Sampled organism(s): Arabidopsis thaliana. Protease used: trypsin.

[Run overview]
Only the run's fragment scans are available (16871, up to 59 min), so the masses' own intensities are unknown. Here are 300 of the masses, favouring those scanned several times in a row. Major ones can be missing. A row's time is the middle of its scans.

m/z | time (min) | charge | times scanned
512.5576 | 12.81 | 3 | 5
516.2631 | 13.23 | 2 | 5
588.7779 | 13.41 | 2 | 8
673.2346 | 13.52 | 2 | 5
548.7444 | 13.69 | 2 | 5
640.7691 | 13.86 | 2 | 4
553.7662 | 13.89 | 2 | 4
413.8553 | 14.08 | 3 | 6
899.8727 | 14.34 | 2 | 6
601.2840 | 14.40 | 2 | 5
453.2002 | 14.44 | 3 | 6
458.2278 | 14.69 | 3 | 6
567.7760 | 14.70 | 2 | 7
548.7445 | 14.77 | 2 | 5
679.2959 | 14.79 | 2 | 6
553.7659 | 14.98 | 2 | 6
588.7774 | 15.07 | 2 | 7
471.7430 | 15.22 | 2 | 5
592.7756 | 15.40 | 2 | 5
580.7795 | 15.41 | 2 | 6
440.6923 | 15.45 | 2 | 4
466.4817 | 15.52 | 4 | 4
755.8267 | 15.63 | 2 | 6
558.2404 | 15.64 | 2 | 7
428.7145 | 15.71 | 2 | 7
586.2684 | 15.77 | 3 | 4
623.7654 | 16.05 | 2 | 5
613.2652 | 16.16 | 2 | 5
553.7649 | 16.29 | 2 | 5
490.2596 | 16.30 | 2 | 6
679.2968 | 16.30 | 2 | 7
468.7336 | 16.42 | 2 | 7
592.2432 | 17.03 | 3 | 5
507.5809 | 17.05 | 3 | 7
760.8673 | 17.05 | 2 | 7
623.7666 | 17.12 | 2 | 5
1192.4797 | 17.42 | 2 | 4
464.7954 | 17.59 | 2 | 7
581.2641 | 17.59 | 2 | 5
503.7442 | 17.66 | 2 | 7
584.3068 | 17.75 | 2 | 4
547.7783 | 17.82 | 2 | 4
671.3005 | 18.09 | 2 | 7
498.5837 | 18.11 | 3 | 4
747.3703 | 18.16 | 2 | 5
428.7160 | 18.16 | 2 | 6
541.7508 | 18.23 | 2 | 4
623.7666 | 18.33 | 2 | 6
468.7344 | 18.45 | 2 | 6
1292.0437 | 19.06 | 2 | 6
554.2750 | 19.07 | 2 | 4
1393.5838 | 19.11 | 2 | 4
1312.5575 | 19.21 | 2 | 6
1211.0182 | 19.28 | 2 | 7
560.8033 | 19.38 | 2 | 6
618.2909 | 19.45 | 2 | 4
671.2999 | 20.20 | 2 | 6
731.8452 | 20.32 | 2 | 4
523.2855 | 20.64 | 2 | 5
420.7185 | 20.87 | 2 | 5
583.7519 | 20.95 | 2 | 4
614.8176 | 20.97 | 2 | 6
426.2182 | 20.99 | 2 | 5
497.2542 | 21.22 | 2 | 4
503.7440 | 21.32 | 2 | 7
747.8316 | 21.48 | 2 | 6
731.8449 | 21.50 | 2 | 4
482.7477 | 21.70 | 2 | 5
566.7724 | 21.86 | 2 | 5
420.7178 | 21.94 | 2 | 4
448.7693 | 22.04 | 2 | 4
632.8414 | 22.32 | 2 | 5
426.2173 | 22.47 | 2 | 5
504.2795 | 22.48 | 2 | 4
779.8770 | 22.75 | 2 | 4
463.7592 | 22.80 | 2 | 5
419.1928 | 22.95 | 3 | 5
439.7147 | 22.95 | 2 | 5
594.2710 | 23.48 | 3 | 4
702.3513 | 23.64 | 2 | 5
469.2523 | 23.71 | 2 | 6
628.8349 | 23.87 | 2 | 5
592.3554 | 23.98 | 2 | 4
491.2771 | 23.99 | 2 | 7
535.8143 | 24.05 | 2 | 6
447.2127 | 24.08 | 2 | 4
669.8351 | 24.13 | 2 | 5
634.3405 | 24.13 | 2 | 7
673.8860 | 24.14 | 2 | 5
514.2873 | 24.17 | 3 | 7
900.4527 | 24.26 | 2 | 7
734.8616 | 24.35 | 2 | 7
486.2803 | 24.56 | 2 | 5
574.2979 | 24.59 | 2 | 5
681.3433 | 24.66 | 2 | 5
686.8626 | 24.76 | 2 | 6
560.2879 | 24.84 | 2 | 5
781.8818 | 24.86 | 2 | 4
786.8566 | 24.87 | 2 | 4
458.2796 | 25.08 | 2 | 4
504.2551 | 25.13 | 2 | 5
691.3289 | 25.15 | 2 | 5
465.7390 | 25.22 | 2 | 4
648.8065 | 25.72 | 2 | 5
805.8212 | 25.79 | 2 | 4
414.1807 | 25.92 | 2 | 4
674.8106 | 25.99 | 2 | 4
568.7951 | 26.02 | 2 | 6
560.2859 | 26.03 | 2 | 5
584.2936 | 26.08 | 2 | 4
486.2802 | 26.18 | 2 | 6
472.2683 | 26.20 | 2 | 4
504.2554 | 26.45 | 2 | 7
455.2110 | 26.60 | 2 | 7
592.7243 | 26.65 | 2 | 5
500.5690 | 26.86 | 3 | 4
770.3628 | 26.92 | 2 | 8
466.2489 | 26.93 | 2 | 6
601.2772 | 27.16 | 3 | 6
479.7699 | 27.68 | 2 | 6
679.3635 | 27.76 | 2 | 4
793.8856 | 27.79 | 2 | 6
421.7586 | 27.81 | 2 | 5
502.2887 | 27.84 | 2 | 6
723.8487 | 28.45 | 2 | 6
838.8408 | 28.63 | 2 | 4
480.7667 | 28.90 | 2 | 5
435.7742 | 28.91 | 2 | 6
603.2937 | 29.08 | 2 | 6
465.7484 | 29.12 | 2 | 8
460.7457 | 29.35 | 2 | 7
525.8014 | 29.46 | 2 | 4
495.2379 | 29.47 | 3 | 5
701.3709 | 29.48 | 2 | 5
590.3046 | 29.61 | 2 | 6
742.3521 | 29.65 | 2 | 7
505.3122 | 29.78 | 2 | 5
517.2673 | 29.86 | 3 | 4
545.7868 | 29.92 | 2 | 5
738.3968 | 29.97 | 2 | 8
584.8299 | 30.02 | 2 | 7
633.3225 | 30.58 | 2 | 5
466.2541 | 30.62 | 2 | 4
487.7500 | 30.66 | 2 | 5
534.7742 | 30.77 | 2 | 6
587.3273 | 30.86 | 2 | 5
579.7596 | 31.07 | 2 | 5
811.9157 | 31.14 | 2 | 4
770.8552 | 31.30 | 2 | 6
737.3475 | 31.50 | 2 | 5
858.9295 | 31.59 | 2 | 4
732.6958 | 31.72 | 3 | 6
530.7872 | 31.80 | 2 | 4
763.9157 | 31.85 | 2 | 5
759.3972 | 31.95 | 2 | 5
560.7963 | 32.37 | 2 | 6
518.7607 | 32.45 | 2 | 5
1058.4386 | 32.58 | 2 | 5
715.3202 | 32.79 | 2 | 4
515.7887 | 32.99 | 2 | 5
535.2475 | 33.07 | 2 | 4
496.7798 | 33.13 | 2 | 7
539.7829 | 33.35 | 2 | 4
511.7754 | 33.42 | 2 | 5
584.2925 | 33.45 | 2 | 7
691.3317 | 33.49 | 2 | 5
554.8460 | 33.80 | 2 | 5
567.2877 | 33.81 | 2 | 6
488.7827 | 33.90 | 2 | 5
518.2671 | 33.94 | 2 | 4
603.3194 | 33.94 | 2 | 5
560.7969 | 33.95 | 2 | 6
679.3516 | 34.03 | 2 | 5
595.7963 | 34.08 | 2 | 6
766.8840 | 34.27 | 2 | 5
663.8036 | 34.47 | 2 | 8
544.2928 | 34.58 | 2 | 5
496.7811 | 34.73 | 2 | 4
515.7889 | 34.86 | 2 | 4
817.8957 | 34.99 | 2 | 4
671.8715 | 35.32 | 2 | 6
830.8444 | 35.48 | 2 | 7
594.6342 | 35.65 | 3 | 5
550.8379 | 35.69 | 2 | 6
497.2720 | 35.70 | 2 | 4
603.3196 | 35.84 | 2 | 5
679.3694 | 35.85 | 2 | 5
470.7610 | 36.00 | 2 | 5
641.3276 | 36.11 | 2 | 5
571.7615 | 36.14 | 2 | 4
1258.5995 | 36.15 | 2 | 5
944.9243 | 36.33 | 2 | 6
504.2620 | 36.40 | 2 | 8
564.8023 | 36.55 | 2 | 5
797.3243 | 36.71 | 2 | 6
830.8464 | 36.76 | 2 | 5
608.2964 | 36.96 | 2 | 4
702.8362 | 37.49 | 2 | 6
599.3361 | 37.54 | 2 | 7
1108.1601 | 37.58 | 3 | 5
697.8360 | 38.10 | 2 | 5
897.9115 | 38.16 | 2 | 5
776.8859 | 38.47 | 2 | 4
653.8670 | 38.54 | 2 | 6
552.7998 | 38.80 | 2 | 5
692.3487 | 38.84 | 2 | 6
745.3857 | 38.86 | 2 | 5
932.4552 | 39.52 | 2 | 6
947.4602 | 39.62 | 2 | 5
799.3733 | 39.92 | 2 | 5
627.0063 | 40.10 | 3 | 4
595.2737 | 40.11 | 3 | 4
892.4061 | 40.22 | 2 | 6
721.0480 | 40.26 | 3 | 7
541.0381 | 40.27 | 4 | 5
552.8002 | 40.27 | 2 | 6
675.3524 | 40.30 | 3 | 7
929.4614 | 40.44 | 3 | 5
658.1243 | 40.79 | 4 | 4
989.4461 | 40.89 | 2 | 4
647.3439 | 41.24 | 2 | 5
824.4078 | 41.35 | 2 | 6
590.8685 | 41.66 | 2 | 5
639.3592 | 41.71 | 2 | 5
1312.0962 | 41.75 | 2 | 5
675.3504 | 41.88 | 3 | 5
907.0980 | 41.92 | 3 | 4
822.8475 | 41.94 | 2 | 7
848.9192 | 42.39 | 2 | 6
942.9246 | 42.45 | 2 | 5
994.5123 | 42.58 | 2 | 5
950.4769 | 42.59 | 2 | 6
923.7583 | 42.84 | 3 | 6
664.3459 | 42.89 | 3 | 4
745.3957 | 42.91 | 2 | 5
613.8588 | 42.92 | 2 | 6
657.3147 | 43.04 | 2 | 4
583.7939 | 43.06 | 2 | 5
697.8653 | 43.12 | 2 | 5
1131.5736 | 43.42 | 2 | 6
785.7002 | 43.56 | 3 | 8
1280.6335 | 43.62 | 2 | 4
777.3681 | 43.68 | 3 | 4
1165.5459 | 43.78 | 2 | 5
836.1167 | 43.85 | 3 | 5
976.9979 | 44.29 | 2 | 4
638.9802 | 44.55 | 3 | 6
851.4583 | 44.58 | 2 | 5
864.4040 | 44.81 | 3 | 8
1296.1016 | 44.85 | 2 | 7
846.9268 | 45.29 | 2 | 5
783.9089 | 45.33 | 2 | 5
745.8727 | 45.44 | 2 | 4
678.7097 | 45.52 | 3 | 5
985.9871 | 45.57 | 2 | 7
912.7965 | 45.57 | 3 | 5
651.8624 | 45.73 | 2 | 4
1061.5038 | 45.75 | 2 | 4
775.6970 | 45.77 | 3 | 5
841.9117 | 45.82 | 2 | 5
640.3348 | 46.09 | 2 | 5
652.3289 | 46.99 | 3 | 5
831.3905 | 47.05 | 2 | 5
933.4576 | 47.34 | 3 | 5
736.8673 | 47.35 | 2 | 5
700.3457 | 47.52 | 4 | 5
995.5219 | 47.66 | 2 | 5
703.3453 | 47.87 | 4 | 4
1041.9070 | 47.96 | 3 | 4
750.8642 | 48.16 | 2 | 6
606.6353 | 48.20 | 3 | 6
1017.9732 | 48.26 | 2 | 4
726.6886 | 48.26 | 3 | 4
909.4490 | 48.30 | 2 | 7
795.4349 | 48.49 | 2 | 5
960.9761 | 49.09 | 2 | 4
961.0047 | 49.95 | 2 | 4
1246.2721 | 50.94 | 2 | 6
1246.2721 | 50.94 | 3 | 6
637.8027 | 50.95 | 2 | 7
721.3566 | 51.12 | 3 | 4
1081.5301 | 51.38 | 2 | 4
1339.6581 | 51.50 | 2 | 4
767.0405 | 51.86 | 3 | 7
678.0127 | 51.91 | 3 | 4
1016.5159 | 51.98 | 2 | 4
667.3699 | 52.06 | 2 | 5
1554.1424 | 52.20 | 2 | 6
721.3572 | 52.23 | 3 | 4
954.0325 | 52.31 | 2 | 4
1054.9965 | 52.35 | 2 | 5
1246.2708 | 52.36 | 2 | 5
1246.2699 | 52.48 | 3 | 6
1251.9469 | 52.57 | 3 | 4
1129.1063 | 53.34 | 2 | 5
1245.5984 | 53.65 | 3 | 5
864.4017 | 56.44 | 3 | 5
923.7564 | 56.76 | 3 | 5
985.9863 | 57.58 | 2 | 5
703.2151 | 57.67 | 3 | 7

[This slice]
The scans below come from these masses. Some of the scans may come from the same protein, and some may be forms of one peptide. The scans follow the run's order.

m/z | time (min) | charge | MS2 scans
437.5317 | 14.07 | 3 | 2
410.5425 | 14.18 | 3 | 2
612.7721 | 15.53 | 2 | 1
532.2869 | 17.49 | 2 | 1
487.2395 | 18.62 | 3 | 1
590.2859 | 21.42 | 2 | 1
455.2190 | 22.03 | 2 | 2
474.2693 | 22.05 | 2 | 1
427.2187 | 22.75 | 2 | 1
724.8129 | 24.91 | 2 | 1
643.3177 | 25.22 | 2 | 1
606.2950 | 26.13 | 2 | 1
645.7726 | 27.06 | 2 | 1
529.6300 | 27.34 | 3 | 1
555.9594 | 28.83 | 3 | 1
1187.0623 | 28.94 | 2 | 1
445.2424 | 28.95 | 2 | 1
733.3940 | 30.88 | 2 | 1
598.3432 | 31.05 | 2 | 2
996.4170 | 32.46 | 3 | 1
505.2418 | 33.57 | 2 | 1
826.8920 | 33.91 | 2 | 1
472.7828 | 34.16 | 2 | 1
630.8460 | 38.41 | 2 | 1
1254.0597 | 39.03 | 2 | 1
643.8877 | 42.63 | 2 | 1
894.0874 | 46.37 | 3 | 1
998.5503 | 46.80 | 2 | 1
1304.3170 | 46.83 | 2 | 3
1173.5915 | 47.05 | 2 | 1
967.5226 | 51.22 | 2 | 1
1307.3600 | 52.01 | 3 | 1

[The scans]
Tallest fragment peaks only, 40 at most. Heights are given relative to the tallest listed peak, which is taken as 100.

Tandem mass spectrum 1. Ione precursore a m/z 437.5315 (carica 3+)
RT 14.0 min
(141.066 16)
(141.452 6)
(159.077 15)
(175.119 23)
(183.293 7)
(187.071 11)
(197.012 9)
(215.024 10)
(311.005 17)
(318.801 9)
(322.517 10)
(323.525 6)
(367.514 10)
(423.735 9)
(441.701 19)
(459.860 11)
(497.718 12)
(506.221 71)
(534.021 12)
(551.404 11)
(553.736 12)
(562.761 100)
Top hit: no confident match

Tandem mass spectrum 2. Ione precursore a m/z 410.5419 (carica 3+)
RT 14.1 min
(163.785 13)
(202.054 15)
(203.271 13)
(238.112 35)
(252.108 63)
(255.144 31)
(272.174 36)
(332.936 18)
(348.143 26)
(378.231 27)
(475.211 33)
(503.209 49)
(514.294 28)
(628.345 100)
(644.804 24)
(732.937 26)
Top hit: HNNHVNEIPR
Chance of being right: 99%
Fragment matches: 272.174 is y2 +PR; 514.294 is y4 +EI; 628.345 is y5 +N; 252.108 is b2 +HN; 503.209 is b4 +NH; 255.144 is y2-NH3; 348.143 is b3-H2O; 475.211 is a4

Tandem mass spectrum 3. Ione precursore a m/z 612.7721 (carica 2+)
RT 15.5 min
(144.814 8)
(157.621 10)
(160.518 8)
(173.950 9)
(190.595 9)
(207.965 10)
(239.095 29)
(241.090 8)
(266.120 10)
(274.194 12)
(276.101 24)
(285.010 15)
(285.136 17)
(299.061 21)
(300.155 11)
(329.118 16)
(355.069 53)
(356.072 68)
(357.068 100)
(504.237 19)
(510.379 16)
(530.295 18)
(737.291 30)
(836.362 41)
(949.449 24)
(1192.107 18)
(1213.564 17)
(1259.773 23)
Top hit: AGM[Oxidation]LVDDESSGK
Chance of being right: 90%
Fragment matches: 737.291 is y7; 836.362 is y8 +V; 949.449 is y9 +L; 276.101 is b3 +AGM[Oxidation]

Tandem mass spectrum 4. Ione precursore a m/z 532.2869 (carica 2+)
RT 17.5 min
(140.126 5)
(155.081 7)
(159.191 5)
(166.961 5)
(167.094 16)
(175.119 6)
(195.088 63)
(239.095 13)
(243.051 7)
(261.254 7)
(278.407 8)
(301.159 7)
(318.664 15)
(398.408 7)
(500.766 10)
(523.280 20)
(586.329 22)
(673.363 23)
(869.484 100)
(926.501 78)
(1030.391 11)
Top hit: HGPVSPLNSR
Chance of being right: 99%
Fragment matches: 175.119 is y1 +R; 586.329 is y5; 673.363 is y6 +S; 869.484 is y8 +PV; 926.501 is y9 +G; 195.088 is b2 +HG; 167.094 is a2; 523.280 is parent-H2O(2+); 155.081 is int(GP)

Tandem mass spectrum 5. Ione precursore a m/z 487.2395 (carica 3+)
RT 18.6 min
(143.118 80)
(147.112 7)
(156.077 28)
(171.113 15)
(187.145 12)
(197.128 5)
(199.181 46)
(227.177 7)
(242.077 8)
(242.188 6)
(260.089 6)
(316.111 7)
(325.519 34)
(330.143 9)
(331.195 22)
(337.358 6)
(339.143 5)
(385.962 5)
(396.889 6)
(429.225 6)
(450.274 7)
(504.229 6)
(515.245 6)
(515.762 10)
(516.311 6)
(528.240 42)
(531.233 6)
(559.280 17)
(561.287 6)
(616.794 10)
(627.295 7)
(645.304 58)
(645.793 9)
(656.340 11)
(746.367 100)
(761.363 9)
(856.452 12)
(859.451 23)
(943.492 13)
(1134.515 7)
Top hit: GLGDSSSSLKPTSSH
Chance of being right: 99%
Fragment matches: 156.077 is y1 +H; 330.143 is y3 +SS; 528.240 is y5 +PT; 656.340 is y6 +K; 856.452 is y8 +SL; 943.492 is y9 +S; 515.762 is y10(2+) +S; 559.280 is y11(2+) +S; 616.794 is y12(2+) +D; 645.304 is y13(2+) +G; 171.113 is b2 +GL; 143.118 is a2; 242.077 is int(GDS-H2O); 242.188 is int(LK); 260.089 is int(GDS)

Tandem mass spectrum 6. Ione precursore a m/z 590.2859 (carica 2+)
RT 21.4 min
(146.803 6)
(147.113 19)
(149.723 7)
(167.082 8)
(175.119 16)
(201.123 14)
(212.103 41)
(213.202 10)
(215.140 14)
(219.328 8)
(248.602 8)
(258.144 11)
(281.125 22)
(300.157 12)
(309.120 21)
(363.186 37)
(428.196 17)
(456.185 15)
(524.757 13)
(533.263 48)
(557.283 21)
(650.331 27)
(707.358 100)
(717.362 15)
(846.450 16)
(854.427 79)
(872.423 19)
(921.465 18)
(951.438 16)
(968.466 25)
Top hit: GGPNFGSTVSEK
Chance of being right: 99%
Fragment matches: 147.113 is y1 +K; 363.186 is y3 +SE; 650.331 is y6 +STV; 707.358 is y7 +G; 854.427 is y8 +F; 968.466 is y9 +N; 533.263 is y10(2+) +P; 212.103 is b3 +GGP; 258.144 is y2-H2O; 951.438 is y9-NH3; 524.757 is y10-NH3(2+); 309.120 is b4-NH3; 456.185 is b5-NH3; 201.123 is int(TV)

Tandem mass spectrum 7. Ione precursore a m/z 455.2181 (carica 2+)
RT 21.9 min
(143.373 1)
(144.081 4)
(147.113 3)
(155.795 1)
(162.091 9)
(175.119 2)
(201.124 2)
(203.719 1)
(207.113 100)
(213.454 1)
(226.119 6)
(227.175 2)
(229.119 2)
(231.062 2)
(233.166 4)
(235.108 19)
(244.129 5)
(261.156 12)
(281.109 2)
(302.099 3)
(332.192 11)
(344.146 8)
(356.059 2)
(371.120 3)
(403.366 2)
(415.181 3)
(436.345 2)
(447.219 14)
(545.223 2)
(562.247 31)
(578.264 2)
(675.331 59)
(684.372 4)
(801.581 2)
Top hit: SFLDDANK
Chance of being right: 99%
Fragment matches: 147.113 is y1 +K; 261.156 is y2 +N; 332.192 is y3 +A; 447.219 is y4 +D; 562.247 is y5 +D; 675.331 is y6 +L; 235.108 is b2 +SF; 244.129 is y2-NH3; 545.223 is y5-NH3; 207.113 is a2; 201.124 is int(LD-CO); 229.119 is int(LD); 231.062 is int(DD); 302.099 is int(DDA); 344.146 is int(LDD); 415.181 is int(LDDA)

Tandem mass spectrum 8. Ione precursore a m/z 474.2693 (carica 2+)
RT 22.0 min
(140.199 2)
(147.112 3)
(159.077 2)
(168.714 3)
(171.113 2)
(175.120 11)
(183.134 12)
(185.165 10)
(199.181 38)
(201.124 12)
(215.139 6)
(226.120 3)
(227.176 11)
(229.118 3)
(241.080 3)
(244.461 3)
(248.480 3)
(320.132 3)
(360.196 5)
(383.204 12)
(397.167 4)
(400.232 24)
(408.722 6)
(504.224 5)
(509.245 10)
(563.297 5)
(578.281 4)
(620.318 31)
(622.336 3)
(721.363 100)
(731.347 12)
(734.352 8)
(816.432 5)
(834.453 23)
Top hit: ILTGYPQR
Chance of being right: 99%
Fragment matches: 175.120 is y1 +R; 400.232 is y3 +PQ; 563.297 is y4 +Y; 620.318 is y5 +G; 721.363 is y6 +T; 834.453 is y7 +L; 227.176 is b2 +IL; 383.204 is y3-NH3; 408.722 is y7-H2O(2+); 199.181 is a2; 159.077 is int(TG); 215.139 is int(LT); 226.120 is int(PQ)

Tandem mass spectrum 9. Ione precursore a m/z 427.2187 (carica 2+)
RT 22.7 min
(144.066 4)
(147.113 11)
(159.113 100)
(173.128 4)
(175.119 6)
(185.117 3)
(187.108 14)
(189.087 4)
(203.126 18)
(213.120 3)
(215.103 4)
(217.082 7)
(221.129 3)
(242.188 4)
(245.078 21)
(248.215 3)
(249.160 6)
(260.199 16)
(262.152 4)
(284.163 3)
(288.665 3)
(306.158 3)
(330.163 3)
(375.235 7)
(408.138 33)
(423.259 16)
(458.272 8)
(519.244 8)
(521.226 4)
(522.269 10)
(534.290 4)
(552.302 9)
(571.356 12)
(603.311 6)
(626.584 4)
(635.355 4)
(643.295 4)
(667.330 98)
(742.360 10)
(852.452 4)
Top hit: SVDEYLK
Chance of being right: 99%
Fragment matches: 147.113 is y1 +K; 260.199 is y2 +L; 423.259 is y3 +Y; 552.302 is y4 +E; 667.330 is y5 +D; 187.108 is b2 +SV; 242.188 is y2-H2O; 534.290 is y4-H2O; 159.113 is a2; 215.103 is int(VD); 217.082 is int(DE-CO); 245.078 is int(DE); 408.138 is int(DEY); 521.226 is int(DEYL)

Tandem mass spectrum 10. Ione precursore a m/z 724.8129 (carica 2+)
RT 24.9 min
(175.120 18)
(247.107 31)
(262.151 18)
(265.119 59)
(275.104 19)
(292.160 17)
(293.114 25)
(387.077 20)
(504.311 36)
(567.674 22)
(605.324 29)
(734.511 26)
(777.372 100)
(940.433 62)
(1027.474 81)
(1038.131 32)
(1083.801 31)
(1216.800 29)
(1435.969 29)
Top hit: EYESYGDITESR
Chance of being right: 99%
Fragment matches: 175.120 is y1 +R; 262.151 is y2 +S; 605.324 is y5 +ITE; 777.372 is y7 +GD; 940.433 is y8 +Y; 1027.474 is y9 +S; 293.114 is b2 +EY; 275.104 is b2-H2O; 265.119 is a2

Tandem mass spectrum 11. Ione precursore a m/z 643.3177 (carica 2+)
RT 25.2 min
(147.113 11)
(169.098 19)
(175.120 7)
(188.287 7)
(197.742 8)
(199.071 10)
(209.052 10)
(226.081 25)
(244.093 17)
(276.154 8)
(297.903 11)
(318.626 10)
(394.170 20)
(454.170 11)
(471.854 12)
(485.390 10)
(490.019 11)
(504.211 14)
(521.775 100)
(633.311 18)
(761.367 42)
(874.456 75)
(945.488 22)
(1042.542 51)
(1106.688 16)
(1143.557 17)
Top hit: ENPALQDEIEK
Chance of being right: 99%
Fragment matches: 147.113 is y1 +K; 276.154 is y2 +E; 633.311 is y5 +DEI; 761.367 is y6 +Q; 874.456 is y7 +L; 945.488 is y8 +A; 1042.542 is y9 +P; 521.775 is y9(2+); 244.093 is b2 +EN; 226.081 is b2-H2O; 394.170 is b4-H2O; 169.098 is int(PA)

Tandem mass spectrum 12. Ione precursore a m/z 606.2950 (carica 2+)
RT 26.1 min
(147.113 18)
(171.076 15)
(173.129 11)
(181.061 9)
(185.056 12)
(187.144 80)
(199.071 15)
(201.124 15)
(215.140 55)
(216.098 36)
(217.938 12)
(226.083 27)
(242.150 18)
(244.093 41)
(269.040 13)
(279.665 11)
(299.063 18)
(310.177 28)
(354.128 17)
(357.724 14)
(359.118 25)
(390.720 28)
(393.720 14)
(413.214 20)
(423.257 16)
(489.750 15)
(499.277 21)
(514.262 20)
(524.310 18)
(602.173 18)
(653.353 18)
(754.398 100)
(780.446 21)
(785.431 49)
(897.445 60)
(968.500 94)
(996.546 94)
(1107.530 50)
Top hit: NEDVTETLYK
Chance of being right: 99%
Fragment matches: 147.113 is y1 +K; 310.177 is y2 +Y; 423.257 is y3 +L; 524.310 is y4 +T; 653.353 is y5 +E; 754.398 is y6 +T; 968.500 is y8 +DV; 244.093 is b2 +NE; 359.118 is b3 +D; 226.083 is b2-H2O; 216.098 is a2

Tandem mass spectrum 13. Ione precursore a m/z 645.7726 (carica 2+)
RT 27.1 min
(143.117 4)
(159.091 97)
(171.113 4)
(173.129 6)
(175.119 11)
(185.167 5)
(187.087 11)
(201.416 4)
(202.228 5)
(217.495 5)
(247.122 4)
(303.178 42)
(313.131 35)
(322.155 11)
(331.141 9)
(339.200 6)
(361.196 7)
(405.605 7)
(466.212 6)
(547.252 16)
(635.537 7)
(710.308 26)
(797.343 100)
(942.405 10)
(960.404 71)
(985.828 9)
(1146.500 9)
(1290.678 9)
Top hit: GSWYSYEDQR
Chance of being right: 99%
Fragment matches: 175.119 is y1 +R; 303.178 is y2 +Q; 547.252 is y4 +ED; 710.308 is y5 +Y; 797.343 is y6 +S; 960.404 is y7 +Y; 1146.500 is y8 +W; 331.141 is b3 +GSW; 942.405 is y7-H2O; 313.131 is b3-H2O; 159.091 is imm. W

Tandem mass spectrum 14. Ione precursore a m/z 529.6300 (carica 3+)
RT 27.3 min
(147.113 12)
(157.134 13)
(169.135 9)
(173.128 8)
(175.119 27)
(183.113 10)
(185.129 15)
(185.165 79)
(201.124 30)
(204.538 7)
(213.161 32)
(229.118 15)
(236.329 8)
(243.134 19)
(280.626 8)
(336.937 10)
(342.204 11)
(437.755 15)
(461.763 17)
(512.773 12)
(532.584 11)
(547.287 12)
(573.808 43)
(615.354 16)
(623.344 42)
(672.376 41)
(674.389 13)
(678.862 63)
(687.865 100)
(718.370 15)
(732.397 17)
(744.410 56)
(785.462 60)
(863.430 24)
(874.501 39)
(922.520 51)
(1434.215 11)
Top hit: VLEVSHHLGQNVVR
Chance of being right: 99%
Fragment matches: 175.119 is y1 +R; 615.354 is y5; 672.376 is y6 +G; 785.462 is y7 +L; 922.520 is y8 +H; 461.763 is y8(2+); 573.808 is y10(2+) +SH; 623.344 is y11(2+) +V; 687.865 is y12(2+) +E; 744.410 is y13(2+) +L; 213.161 is b2 +VL; 342.204 is b3 +E; 678.862 is y12-H2O(2+); 185.165 is a2; 201.124 is int(EV-CO); 229.118 is int(EV); 243.134 is int(LE)

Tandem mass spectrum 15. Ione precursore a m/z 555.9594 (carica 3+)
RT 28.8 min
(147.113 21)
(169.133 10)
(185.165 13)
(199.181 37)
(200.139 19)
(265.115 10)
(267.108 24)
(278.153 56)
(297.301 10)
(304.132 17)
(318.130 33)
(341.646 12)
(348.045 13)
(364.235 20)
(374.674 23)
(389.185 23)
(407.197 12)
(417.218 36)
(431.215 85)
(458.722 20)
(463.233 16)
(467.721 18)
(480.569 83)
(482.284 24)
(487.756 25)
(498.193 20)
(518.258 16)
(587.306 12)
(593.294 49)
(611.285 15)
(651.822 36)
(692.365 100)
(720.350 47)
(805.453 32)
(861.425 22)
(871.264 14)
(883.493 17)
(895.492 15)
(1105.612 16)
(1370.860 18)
Top hit: LLHESSGHIVSVEMK
Chance of being right: 99%
Fragment matches: 147.113 is y1 +K; 278.153 is y2 +M; 407.197 is y3 +E; 593.294 is y5 +SV; 692.365 is y6 +V; 805.453 is y7 +I; 587.306 is y11(2+); 651.822 is y12(2+) +E; 720.350 is y13(2+) +H; 480.569 is y13(3+); 364.235 is b3 +LLH; 861.425 is b8; 431.215 is b8(2+); 487.756 is b9(2+) +I; 389.185 is y3-H2O; 199.181 is a2; 267.108 is int(HE)

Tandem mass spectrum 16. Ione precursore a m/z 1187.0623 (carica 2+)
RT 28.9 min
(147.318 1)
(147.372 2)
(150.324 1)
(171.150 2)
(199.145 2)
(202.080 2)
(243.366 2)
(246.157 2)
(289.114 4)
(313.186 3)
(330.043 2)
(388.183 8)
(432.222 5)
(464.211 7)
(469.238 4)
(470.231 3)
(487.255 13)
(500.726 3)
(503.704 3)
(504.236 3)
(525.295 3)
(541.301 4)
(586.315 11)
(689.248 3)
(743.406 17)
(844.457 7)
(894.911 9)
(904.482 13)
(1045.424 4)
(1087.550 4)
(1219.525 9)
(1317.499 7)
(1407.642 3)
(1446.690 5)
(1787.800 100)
Top hit: VVSSNVPDENSSANETPTLGEAR
Chance of being right: 90%
Fragment matches: 246.157 is y2 +AR; 432.222 is y4 +GE; 743.406 is y7 +PTL; 844.457 is y8 +T; 1087.550 is y10 +NE; 1446.690 is y14; 1787.800 is y17 +PDE; 199.145 is b2 +VV; 487.255 is b5 +SSN; 586.315 is b6 +V; 469.238 is b5-H2O; 470.231 is b5-NH3; 171.150 is a2; 289.114 is int(SSN); 388.183 is int(VSSN)

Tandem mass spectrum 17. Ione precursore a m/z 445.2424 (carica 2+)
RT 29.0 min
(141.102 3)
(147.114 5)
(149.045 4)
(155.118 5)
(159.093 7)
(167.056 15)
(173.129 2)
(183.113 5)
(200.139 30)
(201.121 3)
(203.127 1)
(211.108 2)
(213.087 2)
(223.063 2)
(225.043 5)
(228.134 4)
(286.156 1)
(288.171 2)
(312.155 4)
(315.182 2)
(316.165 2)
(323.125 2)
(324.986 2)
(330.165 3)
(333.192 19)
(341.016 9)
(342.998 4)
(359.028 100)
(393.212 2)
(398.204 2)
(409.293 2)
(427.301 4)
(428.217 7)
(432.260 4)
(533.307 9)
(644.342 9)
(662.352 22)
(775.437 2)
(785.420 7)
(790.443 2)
Top hit: NIETVWK
Chance of being right: 99%
Fragment matches: 147.114 is y1 +K; 333.192 is y2 +W; 432.260 is y3 +V; 533.307 is y4 +T; 662.352 is y5 +E; 775.437 is y6 +I; 228.134 is b2 +NI; 315.182 is y2-H2O; 316.165 is y2-NH3; 644.342 is y5-H2O; 211.108 is b2-NH3; 200.139 is a2; 312.155 is int(ETV-H2O); 330.165 is int(ETV); 159.093 is imm. W

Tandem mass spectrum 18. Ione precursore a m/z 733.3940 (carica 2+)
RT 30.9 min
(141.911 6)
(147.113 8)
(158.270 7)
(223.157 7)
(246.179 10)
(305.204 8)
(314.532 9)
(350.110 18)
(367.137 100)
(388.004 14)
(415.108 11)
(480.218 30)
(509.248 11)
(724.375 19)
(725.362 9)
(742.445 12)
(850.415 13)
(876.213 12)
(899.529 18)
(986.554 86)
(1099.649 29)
Top hit: DNHISAAGGIVNAVK
Chance of being right: 90%
Fragment matches: 147.113 is y1 +K; 246.179 is y2 +V; 899.529 is y10; 986.554 is y11 +S; 1099.649 is y12 +I; 367.137 is b3 +DNH; 480.218 is b4 +I; 350.110 is b3-NH3; 724.375 is parent-H2O(2+)

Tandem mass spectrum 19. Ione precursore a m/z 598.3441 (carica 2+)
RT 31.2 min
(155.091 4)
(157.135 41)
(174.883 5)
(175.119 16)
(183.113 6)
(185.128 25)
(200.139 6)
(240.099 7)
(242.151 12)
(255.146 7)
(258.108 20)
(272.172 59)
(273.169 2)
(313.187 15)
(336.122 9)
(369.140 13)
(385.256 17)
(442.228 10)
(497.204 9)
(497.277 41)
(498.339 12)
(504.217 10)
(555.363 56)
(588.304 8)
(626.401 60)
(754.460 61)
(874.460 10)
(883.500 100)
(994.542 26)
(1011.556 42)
Top hit: ALQEQAGLIPR
Chance of being right: 99%
Fragment matches: 175.119 is y1 +R; 272.172 is y2 +P; 385.256 is y3 +I; 498.339 is y4 +L; 555.363 is y5 +G; 626.401 is y6 +A; 754.460 is y7 +Q; 883.500 is y8 +E; 1011.556 is y9 +Q; 185.128 is b2 +AL; 313.187 is b3 +Q; 442.228 is b4 +E; 255.146 is y2-NH3; 994.542 is y9-NH3; 497.277 is y9-H2O(2+); 157.135 is a2; 240.099 is int(QE-H2O); 242.151 is int(LQ); 258.108 is int(QE)

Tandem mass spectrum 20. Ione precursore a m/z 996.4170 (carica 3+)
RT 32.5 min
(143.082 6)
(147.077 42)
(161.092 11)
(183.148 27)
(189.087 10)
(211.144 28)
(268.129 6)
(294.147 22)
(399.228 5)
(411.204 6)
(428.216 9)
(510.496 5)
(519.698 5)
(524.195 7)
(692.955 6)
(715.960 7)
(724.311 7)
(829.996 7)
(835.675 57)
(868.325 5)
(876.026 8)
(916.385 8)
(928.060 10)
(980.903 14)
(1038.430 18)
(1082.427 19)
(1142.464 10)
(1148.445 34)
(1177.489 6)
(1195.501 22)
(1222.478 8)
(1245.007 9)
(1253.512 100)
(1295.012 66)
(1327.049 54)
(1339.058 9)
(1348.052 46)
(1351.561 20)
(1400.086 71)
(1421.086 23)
Top hit: STPLMSSSSSSASHREEEEEDSLDDFQ
Chance of being right: 90%
Fragment matches: 147.077 is y1 +Q; 294.147 is y2 +F; 524.195 is y4 +DD; 724.311 is y6 +SL; 1142.464 is y20(2+); 1295.012 is y23(2+) +MSS; 1351.561 is y24(2+) +L; 1400.086 is y25(2+) +P; 189.087 is b2 +ST; 399.228 is b4 +PL; 1421.086 is b26(2+); 268.129 is b3-H2O; 1339.058 is b25-NH3(2+); 161.092 is a2

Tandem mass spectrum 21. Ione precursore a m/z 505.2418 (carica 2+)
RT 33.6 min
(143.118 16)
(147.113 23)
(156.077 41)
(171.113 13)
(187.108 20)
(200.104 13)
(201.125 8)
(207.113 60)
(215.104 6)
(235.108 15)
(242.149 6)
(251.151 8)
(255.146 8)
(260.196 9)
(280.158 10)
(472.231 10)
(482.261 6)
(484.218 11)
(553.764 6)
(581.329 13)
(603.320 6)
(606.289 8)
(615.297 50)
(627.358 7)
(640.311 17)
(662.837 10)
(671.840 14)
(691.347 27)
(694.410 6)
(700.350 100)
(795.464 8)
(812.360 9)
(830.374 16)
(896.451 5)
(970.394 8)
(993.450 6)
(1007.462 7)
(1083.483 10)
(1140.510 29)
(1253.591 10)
Top hit: no reliable match

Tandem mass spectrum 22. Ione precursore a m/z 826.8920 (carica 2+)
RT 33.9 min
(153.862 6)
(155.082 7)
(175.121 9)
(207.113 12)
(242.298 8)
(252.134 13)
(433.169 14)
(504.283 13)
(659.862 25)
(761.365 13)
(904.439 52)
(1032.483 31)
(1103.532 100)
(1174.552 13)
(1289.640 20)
Top hit: FSESVAQSDVDEALR
Chance of being right: 90%
Fragment matches: 175.121 is y1 +R; 904.439 is y8; 1032.483 is y9 +Q; 1103.532 is y10 +A; 1289.640 is y12 +SV; 433.169 is b4-H2O; 207.113 is a2

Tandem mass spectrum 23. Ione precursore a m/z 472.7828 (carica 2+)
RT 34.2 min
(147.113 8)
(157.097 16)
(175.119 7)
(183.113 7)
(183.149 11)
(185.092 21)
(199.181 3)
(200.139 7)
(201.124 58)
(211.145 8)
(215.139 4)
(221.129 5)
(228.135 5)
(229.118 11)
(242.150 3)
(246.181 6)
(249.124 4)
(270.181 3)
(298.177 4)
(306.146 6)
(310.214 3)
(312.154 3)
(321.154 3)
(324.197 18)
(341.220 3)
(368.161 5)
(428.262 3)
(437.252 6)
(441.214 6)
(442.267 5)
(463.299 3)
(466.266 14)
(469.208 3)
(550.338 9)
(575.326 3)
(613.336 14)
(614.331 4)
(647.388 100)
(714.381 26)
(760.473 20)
Top hit: SPLPLVYR
Chance of being right: 99%
Fragment matches: 175.119 is y1 +R; 437.252 is y3 +VY; 550.338 is y4 +L; 647.388 is y5 +P; 324.197 is y5(2+); 760.473 is y6 +L; 185.092 is b2 +SP; 298.177 is b3 +L; 321.154 is y2-NH3; 157.097 is a2; 270.181 is a3; 183.149 is int(PL-CO); 211.145 is int(PL); 310.214 is int(PLV)

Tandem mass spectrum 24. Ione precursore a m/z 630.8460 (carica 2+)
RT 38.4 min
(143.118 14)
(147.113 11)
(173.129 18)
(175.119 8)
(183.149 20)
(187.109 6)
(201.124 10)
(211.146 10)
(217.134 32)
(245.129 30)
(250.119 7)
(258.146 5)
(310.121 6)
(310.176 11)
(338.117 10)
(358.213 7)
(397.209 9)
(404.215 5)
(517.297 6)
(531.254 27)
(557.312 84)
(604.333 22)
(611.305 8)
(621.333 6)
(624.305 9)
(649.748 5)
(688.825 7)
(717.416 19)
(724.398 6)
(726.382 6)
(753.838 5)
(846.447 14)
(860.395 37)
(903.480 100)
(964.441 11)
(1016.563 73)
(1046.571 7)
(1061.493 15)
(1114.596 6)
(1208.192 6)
Top hit: FPLGEISLQEK
Chance of being right: 99%
Fragment matches: 147.113 is y1 +K; 404.215 is y3 +QE; 517.297 is y4 +L; 604.333 is y5 +S; 717.416 is y6 +I; 903.480 is y8 +GE; 1016.563 is y9 +L; 557.312 is y10(2+) +P; 245.129 is b2 +FP; 358.213 is b3 +L; 258.146 is y2-H2O; 726.382 is b7-H2O; 217.134 is a2; 173.129 is int(IS-CO); 183.149 is int(PL-CO); 201.124 is int(IS); 211.146 is int(PL); 397.209 is int(PLGE)

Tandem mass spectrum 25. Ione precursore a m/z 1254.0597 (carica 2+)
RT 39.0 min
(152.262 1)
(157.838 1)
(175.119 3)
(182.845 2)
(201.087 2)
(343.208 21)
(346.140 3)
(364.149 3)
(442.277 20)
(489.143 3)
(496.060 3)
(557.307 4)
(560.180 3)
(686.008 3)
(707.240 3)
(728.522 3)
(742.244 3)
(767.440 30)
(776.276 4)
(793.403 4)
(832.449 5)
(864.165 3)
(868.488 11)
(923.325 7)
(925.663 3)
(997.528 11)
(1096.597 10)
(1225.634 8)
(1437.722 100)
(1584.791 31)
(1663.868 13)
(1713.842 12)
Top hit: EAYADDEEFPDEVETPIDVPAR
Chance of being right: 99%
Fragment matches: 175.119 is y1 +R; 343.208 is y3 +PA; 442.277 is y4 +V; 557.307 is y5 +D; 767.440 is y7 +PI; 868.488 is y8 +T; 997.528 is y9 +E; 1096.597 is y10 +V; 1225.634 is y11 +E; 1437.722 is y13 +PD; 1584.791 is y14 +F; 1713.842 is y15 +E; 201.087 is b2 +EA; 364.149 is b3 +Y; 923.325 is b8; 346.140 is b3-H2O; 776.276 is b7-H2O; 489.143 is int(DDEE)

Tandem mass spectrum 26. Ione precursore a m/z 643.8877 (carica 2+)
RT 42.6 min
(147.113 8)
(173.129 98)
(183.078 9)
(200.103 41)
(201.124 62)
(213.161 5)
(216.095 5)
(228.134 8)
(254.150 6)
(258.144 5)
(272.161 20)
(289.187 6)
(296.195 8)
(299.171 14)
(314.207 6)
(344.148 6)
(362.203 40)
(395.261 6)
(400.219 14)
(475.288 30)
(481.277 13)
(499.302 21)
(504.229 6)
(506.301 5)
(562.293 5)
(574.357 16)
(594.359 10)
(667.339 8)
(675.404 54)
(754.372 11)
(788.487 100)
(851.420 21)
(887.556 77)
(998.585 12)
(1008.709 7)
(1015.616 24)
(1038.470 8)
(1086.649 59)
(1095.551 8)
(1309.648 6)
Top hit: SIAQVLTVISQK
Chance of being right: 99%
Fragment matches: 147.113 is y1 +K; 362.203 is y3 +SQ; 475.288 is y4 +I; 574.357 is y5 +V; 675.404 is y6 +T; 788.487 is y7 +L; 887.556 is y8 +V; 1015.616 is y9 +Q; 1086.649 is y10 +A; 201.124 is b2 +SI; 272.161 is b3 +A; 400.219 is b4 +Q; 258.144 is y2-NH3; 998.585 is y9-NH3; 499.302 is y9-H2O(2+); 254.150 is b3-H2O; 481.277 is b5-H2O; 594.359 is b6-H2O; 173.129 is a2; 200.103 is int(AQ); 213.161 is int(VL); 228.134 is int(QV); 296.195 is int(VLT-H2O); 299.171 is int(AQV); 314.207 is int(VLT)
Probably mixed in: M[Oxidation]GFFLHSPFPSSEIYR (3+, m/z 644.31): 667.339 is y5; 754.372 is y6; 851.420 is y7; 1095.551 is y9

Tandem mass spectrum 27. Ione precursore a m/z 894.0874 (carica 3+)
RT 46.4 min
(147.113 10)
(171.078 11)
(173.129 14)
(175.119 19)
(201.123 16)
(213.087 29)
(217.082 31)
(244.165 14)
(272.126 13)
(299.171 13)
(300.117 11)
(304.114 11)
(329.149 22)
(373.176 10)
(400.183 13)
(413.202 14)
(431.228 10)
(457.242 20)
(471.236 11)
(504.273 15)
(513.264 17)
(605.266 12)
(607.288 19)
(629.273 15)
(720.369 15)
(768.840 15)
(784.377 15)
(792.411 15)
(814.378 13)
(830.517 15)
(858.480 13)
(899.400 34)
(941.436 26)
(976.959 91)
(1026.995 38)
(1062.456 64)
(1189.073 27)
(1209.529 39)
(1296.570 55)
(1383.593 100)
Top hit: TDSPDLVASLNALSSFYDENSAHAR
Chance of being right: 99%
Fragment matches: 175.119 is y1 +R; 784.377 is y7; 899.400 is y8 +D; 1062.456 is y9 +Y; 1209.529 is y10 +F; 605.266 is y10(2+); 1296.570 is y11 +S; 1383.593 is y12 +S; 941.436 is y17(2+); 976.959 is y18(2+) +A; 1189.073 is y22(2+); 217.082 is b2 +TD; 304.114 is b3 +S; 629.273 is b6 +PDL; 173.129 is int(SL-CO); 201.123 is int(SL); 213.087 is int(PD); 299.171 is int(LNA); 300.117 is int(DSP); 413.202 is int(SPDL)

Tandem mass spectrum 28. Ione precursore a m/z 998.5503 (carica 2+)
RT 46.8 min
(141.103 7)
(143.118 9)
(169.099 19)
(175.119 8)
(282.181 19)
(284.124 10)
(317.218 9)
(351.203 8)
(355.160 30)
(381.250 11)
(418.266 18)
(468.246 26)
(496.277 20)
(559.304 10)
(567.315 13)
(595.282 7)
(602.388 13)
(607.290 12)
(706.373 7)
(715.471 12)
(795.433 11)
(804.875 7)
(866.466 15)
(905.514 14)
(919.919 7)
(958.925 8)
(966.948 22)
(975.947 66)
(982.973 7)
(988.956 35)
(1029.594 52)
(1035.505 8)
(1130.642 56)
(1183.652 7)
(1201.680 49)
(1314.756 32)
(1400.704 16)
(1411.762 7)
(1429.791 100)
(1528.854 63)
Top hit: DAPALVDLATGQEILATGIK
Chance of being right: 99%
Fragment matches: 317.218 is y3 +GIK; 418.266 is y4 +T; 602.388 is y6 +LA; 715.471 is y7 +I; 1029.594 is y10 +GQE; 1130.642 is y11 +T; 1201.680 is y12 +A; 1314.756 is y13 +L; 1429.791 is y14 +D; 1528.854 is y15 +V; 905.514 is y18(2+) +PAL; 284.124 is b3 +DAP; 355.160 is b4 +A; 468.246 is b5 +L; 567.315 is b6 +V; 795.433 is b8 +DL; 866.466 is b9 +A; 141.103 is int(AP-CO); 169.099 is int(AP); 282.181 is int(PAL); 381.250 is int(PALV); 496.277 is int(PALVD)

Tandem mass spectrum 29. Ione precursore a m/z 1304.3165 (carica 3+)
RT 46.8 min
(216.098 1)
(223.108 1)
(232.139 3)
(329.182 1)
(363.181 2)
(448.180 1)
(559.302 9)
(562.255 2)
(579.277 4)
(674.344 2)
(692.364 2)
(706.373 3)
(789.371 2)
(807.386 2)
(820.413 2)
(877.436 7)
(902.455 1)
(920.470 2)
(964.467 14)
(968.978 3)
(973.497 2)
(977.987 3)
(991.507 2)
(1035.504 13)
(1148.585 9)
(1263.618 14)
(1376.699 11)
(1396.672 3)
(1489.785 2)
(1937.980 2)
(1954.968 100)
Top hit: no peptide assigned

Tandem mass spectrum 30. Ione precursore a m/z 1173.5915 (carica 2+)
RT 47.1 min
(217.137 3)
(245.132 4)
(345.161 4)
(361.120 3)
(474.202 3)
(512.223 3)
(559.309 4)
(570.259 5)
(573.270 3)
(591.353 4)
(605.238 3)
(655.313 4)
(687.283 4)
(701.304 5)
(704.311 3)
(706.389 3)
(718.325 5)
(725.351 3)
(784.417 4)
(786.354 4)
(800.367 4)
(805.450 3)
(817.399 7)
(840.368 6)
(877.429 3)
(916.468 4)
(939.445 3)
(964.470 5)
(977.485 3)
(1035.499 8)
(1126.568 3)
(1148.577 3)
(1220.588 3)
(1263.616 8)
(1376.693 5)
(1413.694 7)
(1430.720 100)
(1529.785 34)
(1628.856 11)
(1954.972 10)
Top hit: IMLDNMVVPLENGDVDVTMLK
Chance of being right: 90%
Fragment matches: 591.353 is y5; 706.389 is y6 +D; 805.450 is y7 +V; 977.485 is y9 +GD; 1220.588 is y11 +EN; 1430.720 is y13 +PL; 1529.785 is y14 +V; 1628.856 is y15 +V; 245.132 is b2 +IM; 718.325 is b6; 817.399 is b7 +V; 916.468 is b8 +V; 1413.694 is y13-NH3; 570.259 is b5-NH3; 701.304 is b6-NH3; 800.367 is b7-NH3; 217.137 is a2; 345.161 is int(NMV); 361.120 is int(DNM); 474.202 is int(MLDN)

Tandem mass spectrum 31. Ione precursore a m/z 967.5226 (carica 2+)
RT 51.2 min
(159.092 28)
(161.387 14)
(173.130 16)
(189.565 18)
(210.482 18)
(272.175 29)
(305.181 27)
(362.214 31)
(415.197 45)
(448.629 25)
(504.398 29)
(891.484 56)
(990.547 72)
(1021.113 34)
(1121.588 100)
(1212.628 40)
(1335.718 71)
Top hit: WLDLATLMVTSADLVSAK
Chance of being right: 90%
Fragment matches: 305.181 is y3 +SAK; 891.484 is y9; 990.547 is y10 +V; 1121.588 is y11 +M; 1335.718 is y13 +TL; 415.197 is b3 +WLD; 272.175 is a2; 159.092 is imm. W

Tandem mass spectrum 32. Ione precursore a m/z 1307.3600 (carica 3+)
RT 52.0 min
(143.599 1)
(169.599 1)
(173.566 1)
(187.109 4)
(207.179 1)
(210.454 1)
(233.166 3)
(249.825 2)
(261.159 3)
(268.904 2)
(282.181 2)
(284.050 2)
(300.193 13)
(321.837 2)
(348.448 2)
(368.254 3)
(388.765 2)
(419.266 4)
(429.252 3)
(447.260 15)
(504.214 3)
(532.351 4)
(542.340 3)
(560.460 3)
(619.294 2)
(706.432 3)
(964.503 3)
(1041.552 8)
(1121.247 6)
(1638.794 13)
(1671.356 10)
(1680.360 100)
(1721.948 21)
Top hit: SVLFIPPGVEIEELTDDMVLPGSNIVIGPFAGHSQIK at M+1
Chance of being right: 60%
Fragment matches: 1041.552 is y10; 1721.948 is y17; 1680.360 is y32(2+); 187.109 is b2 +SV; 300.193 is b3 +L; 447.260 is b4 +F; 1671.356 is y32-H2O(2+); 282.181 is b3-H2O; 429.252 is b4-H2O; 542.340 is b5-H2O; 419.266 is a4; 233.166 is int(LF-CO); 261.159 is int(LF)

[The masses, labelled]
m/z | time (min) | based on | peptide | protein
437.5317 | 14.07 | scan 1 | unknown | -
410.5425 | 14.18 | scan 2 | HNNHVNEIPR | hypothetical protein (A0A7G2FNG5)
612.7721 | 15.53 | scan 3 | AGM[Oxidation]LVDDESSGK | F7F22.4 (Q9SHN6)
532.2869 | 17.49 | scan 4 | HGPVSPLNSR | RUK
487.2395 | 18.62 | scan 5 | GLGDSSSSLKPTSSH | alpha,alpha-trehalose-phosphate synthase (UDP-forming) (A0A654EMT0)
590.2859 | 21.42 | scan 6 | GGPNFGSTVSEK | At2g20360
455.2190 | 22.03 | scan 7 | SFLDDANK | CBF1-interacting co-repressor CIR N-terminal domain-containing protein (A0A654F1U4)
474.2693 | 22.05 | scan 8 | ILTGYPQR | F7F22.4 (Q9SHN6)
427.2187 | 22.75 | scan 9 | SVDEYLK | QPT
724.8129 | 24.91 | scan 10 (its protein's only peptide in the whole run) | EYESYGDITESR | DRP3B (rests on one peptide)
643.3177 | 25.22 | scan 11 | ENPALQDEIEK | RECA
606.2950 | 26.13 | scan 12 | NEDVTETLYK | ELP1
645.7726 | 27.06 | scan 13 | GSWYSYEDQR | RECA
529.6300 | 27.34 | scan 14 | VLEVSHHLGQNVVR | At5g08670 (or a close relative)
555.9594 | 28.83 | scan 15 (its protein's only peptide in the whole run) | LLHESSGHIVSVEMK | SMD3A (rests on one peptide)
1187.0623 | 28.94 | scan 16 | VVSSNVPDENSSANETPTLGEAR | RUK
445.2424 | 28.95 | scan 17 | NIETVWK | CBF1-interacting co-repressor CIR N-terminal domain-containing protein (A0A654F1U4)
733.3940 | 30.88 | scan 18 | DNHISAAGGIVNAVK | QPT
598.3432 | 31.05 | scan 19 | ALQEQAGLIPR | CBF1-interacting co-repressor CIR N-terminal domain-containing protein (A0A654F1U4)
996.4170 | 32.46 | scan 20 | STPLMSSSSSSASHREEEEEDSLDDFQ | RECA
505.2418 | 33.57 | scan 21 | unknown | -
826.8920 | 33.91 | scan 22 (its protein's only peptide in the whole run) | FSESVAQSDVDEALR | MCM7 (rests on one peptide)
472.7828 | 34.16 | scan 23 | SPLPLVYR | hypothetical protein (A0A7G2F6T4)
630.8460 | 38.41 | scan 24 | FPLGEISLQEK | OEP37
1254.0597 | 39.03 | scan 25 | EAYADDEEFPDEVETPIDVPAR | F7F22.4 (Q9SHN6)
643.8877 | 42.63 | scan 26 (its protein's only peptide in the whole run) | SIAQVLTVISQK | RPL35D (or a close relative) (rests on one peptide)
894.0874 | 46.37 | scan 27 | TDSPDLVASLNALSSFYDENSAHAR | COG6
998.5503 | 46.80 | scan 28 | DAPALVDLATGQEILATGIK | At5g08670 (or a close relative)
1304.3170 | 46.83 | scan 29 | unknown | -
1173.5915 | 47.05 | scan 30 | IMLDNMVVPLENGDVDVTMLK | QPT
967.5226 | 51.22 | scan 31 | WLDLATLMVTSADLVSAK | Eukaryotic translation initiation factor 3 subunit M (A0A5S9Y4P9)
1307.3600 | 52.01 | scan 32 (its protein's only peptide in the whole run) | SVLFIPPGVEIEELTDDMVLPGSNIVIGPFAGHSQIK at M+1 (uncertain) | EMB2001, if the peptide is right (rests on one peptide)

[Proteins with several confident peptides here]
- Scans 3, 8 and 25: 3 peptides of F7F22.4 (Q9SHN6). These scans cover residues 232-243, 447-468 and 695-702 of its 813 residues.
- Scans 4 and 16: 2 peptides of Serine/threonine-protein kinase RUNKEL (RUK, F4JY37). These scans cover residues 438-460 and 933-942 of its 1366 residues.
- Scans 7, 17 and 19: 3 peptides of CBF1-interacting co-repressor CIR N-terminal domain-containing protein (AN1_LOCUS10939, A0A654F1U4). These scans cover residues 18-24, 54-64 and 449-456 of its 493 residues.
- Scans 9, 18 and 30: 3 peptides of Nicotinate-nucleotide pyrophosphorylase [carboxylating], chloroplastic (QPT, Q9ZU32). These scans cover residues 205-226 and 261-281 of its 348 residues.
- Scans 11, 13 and 20: 3 peptides of DNA repair protein recA homolog 1, chloroplastic (RECA, Q39199). These scans cover residues 366-375, 389-399 and 413-439 of its 439 residues.
- Scans 14 and 28: 2 peptides of ATP synthase subunit beta-1, mitochondrial (At5g08670, P83483). These scans cover residues 121-134 and 194-213 of its 556 residues. Each could also come from a close relative.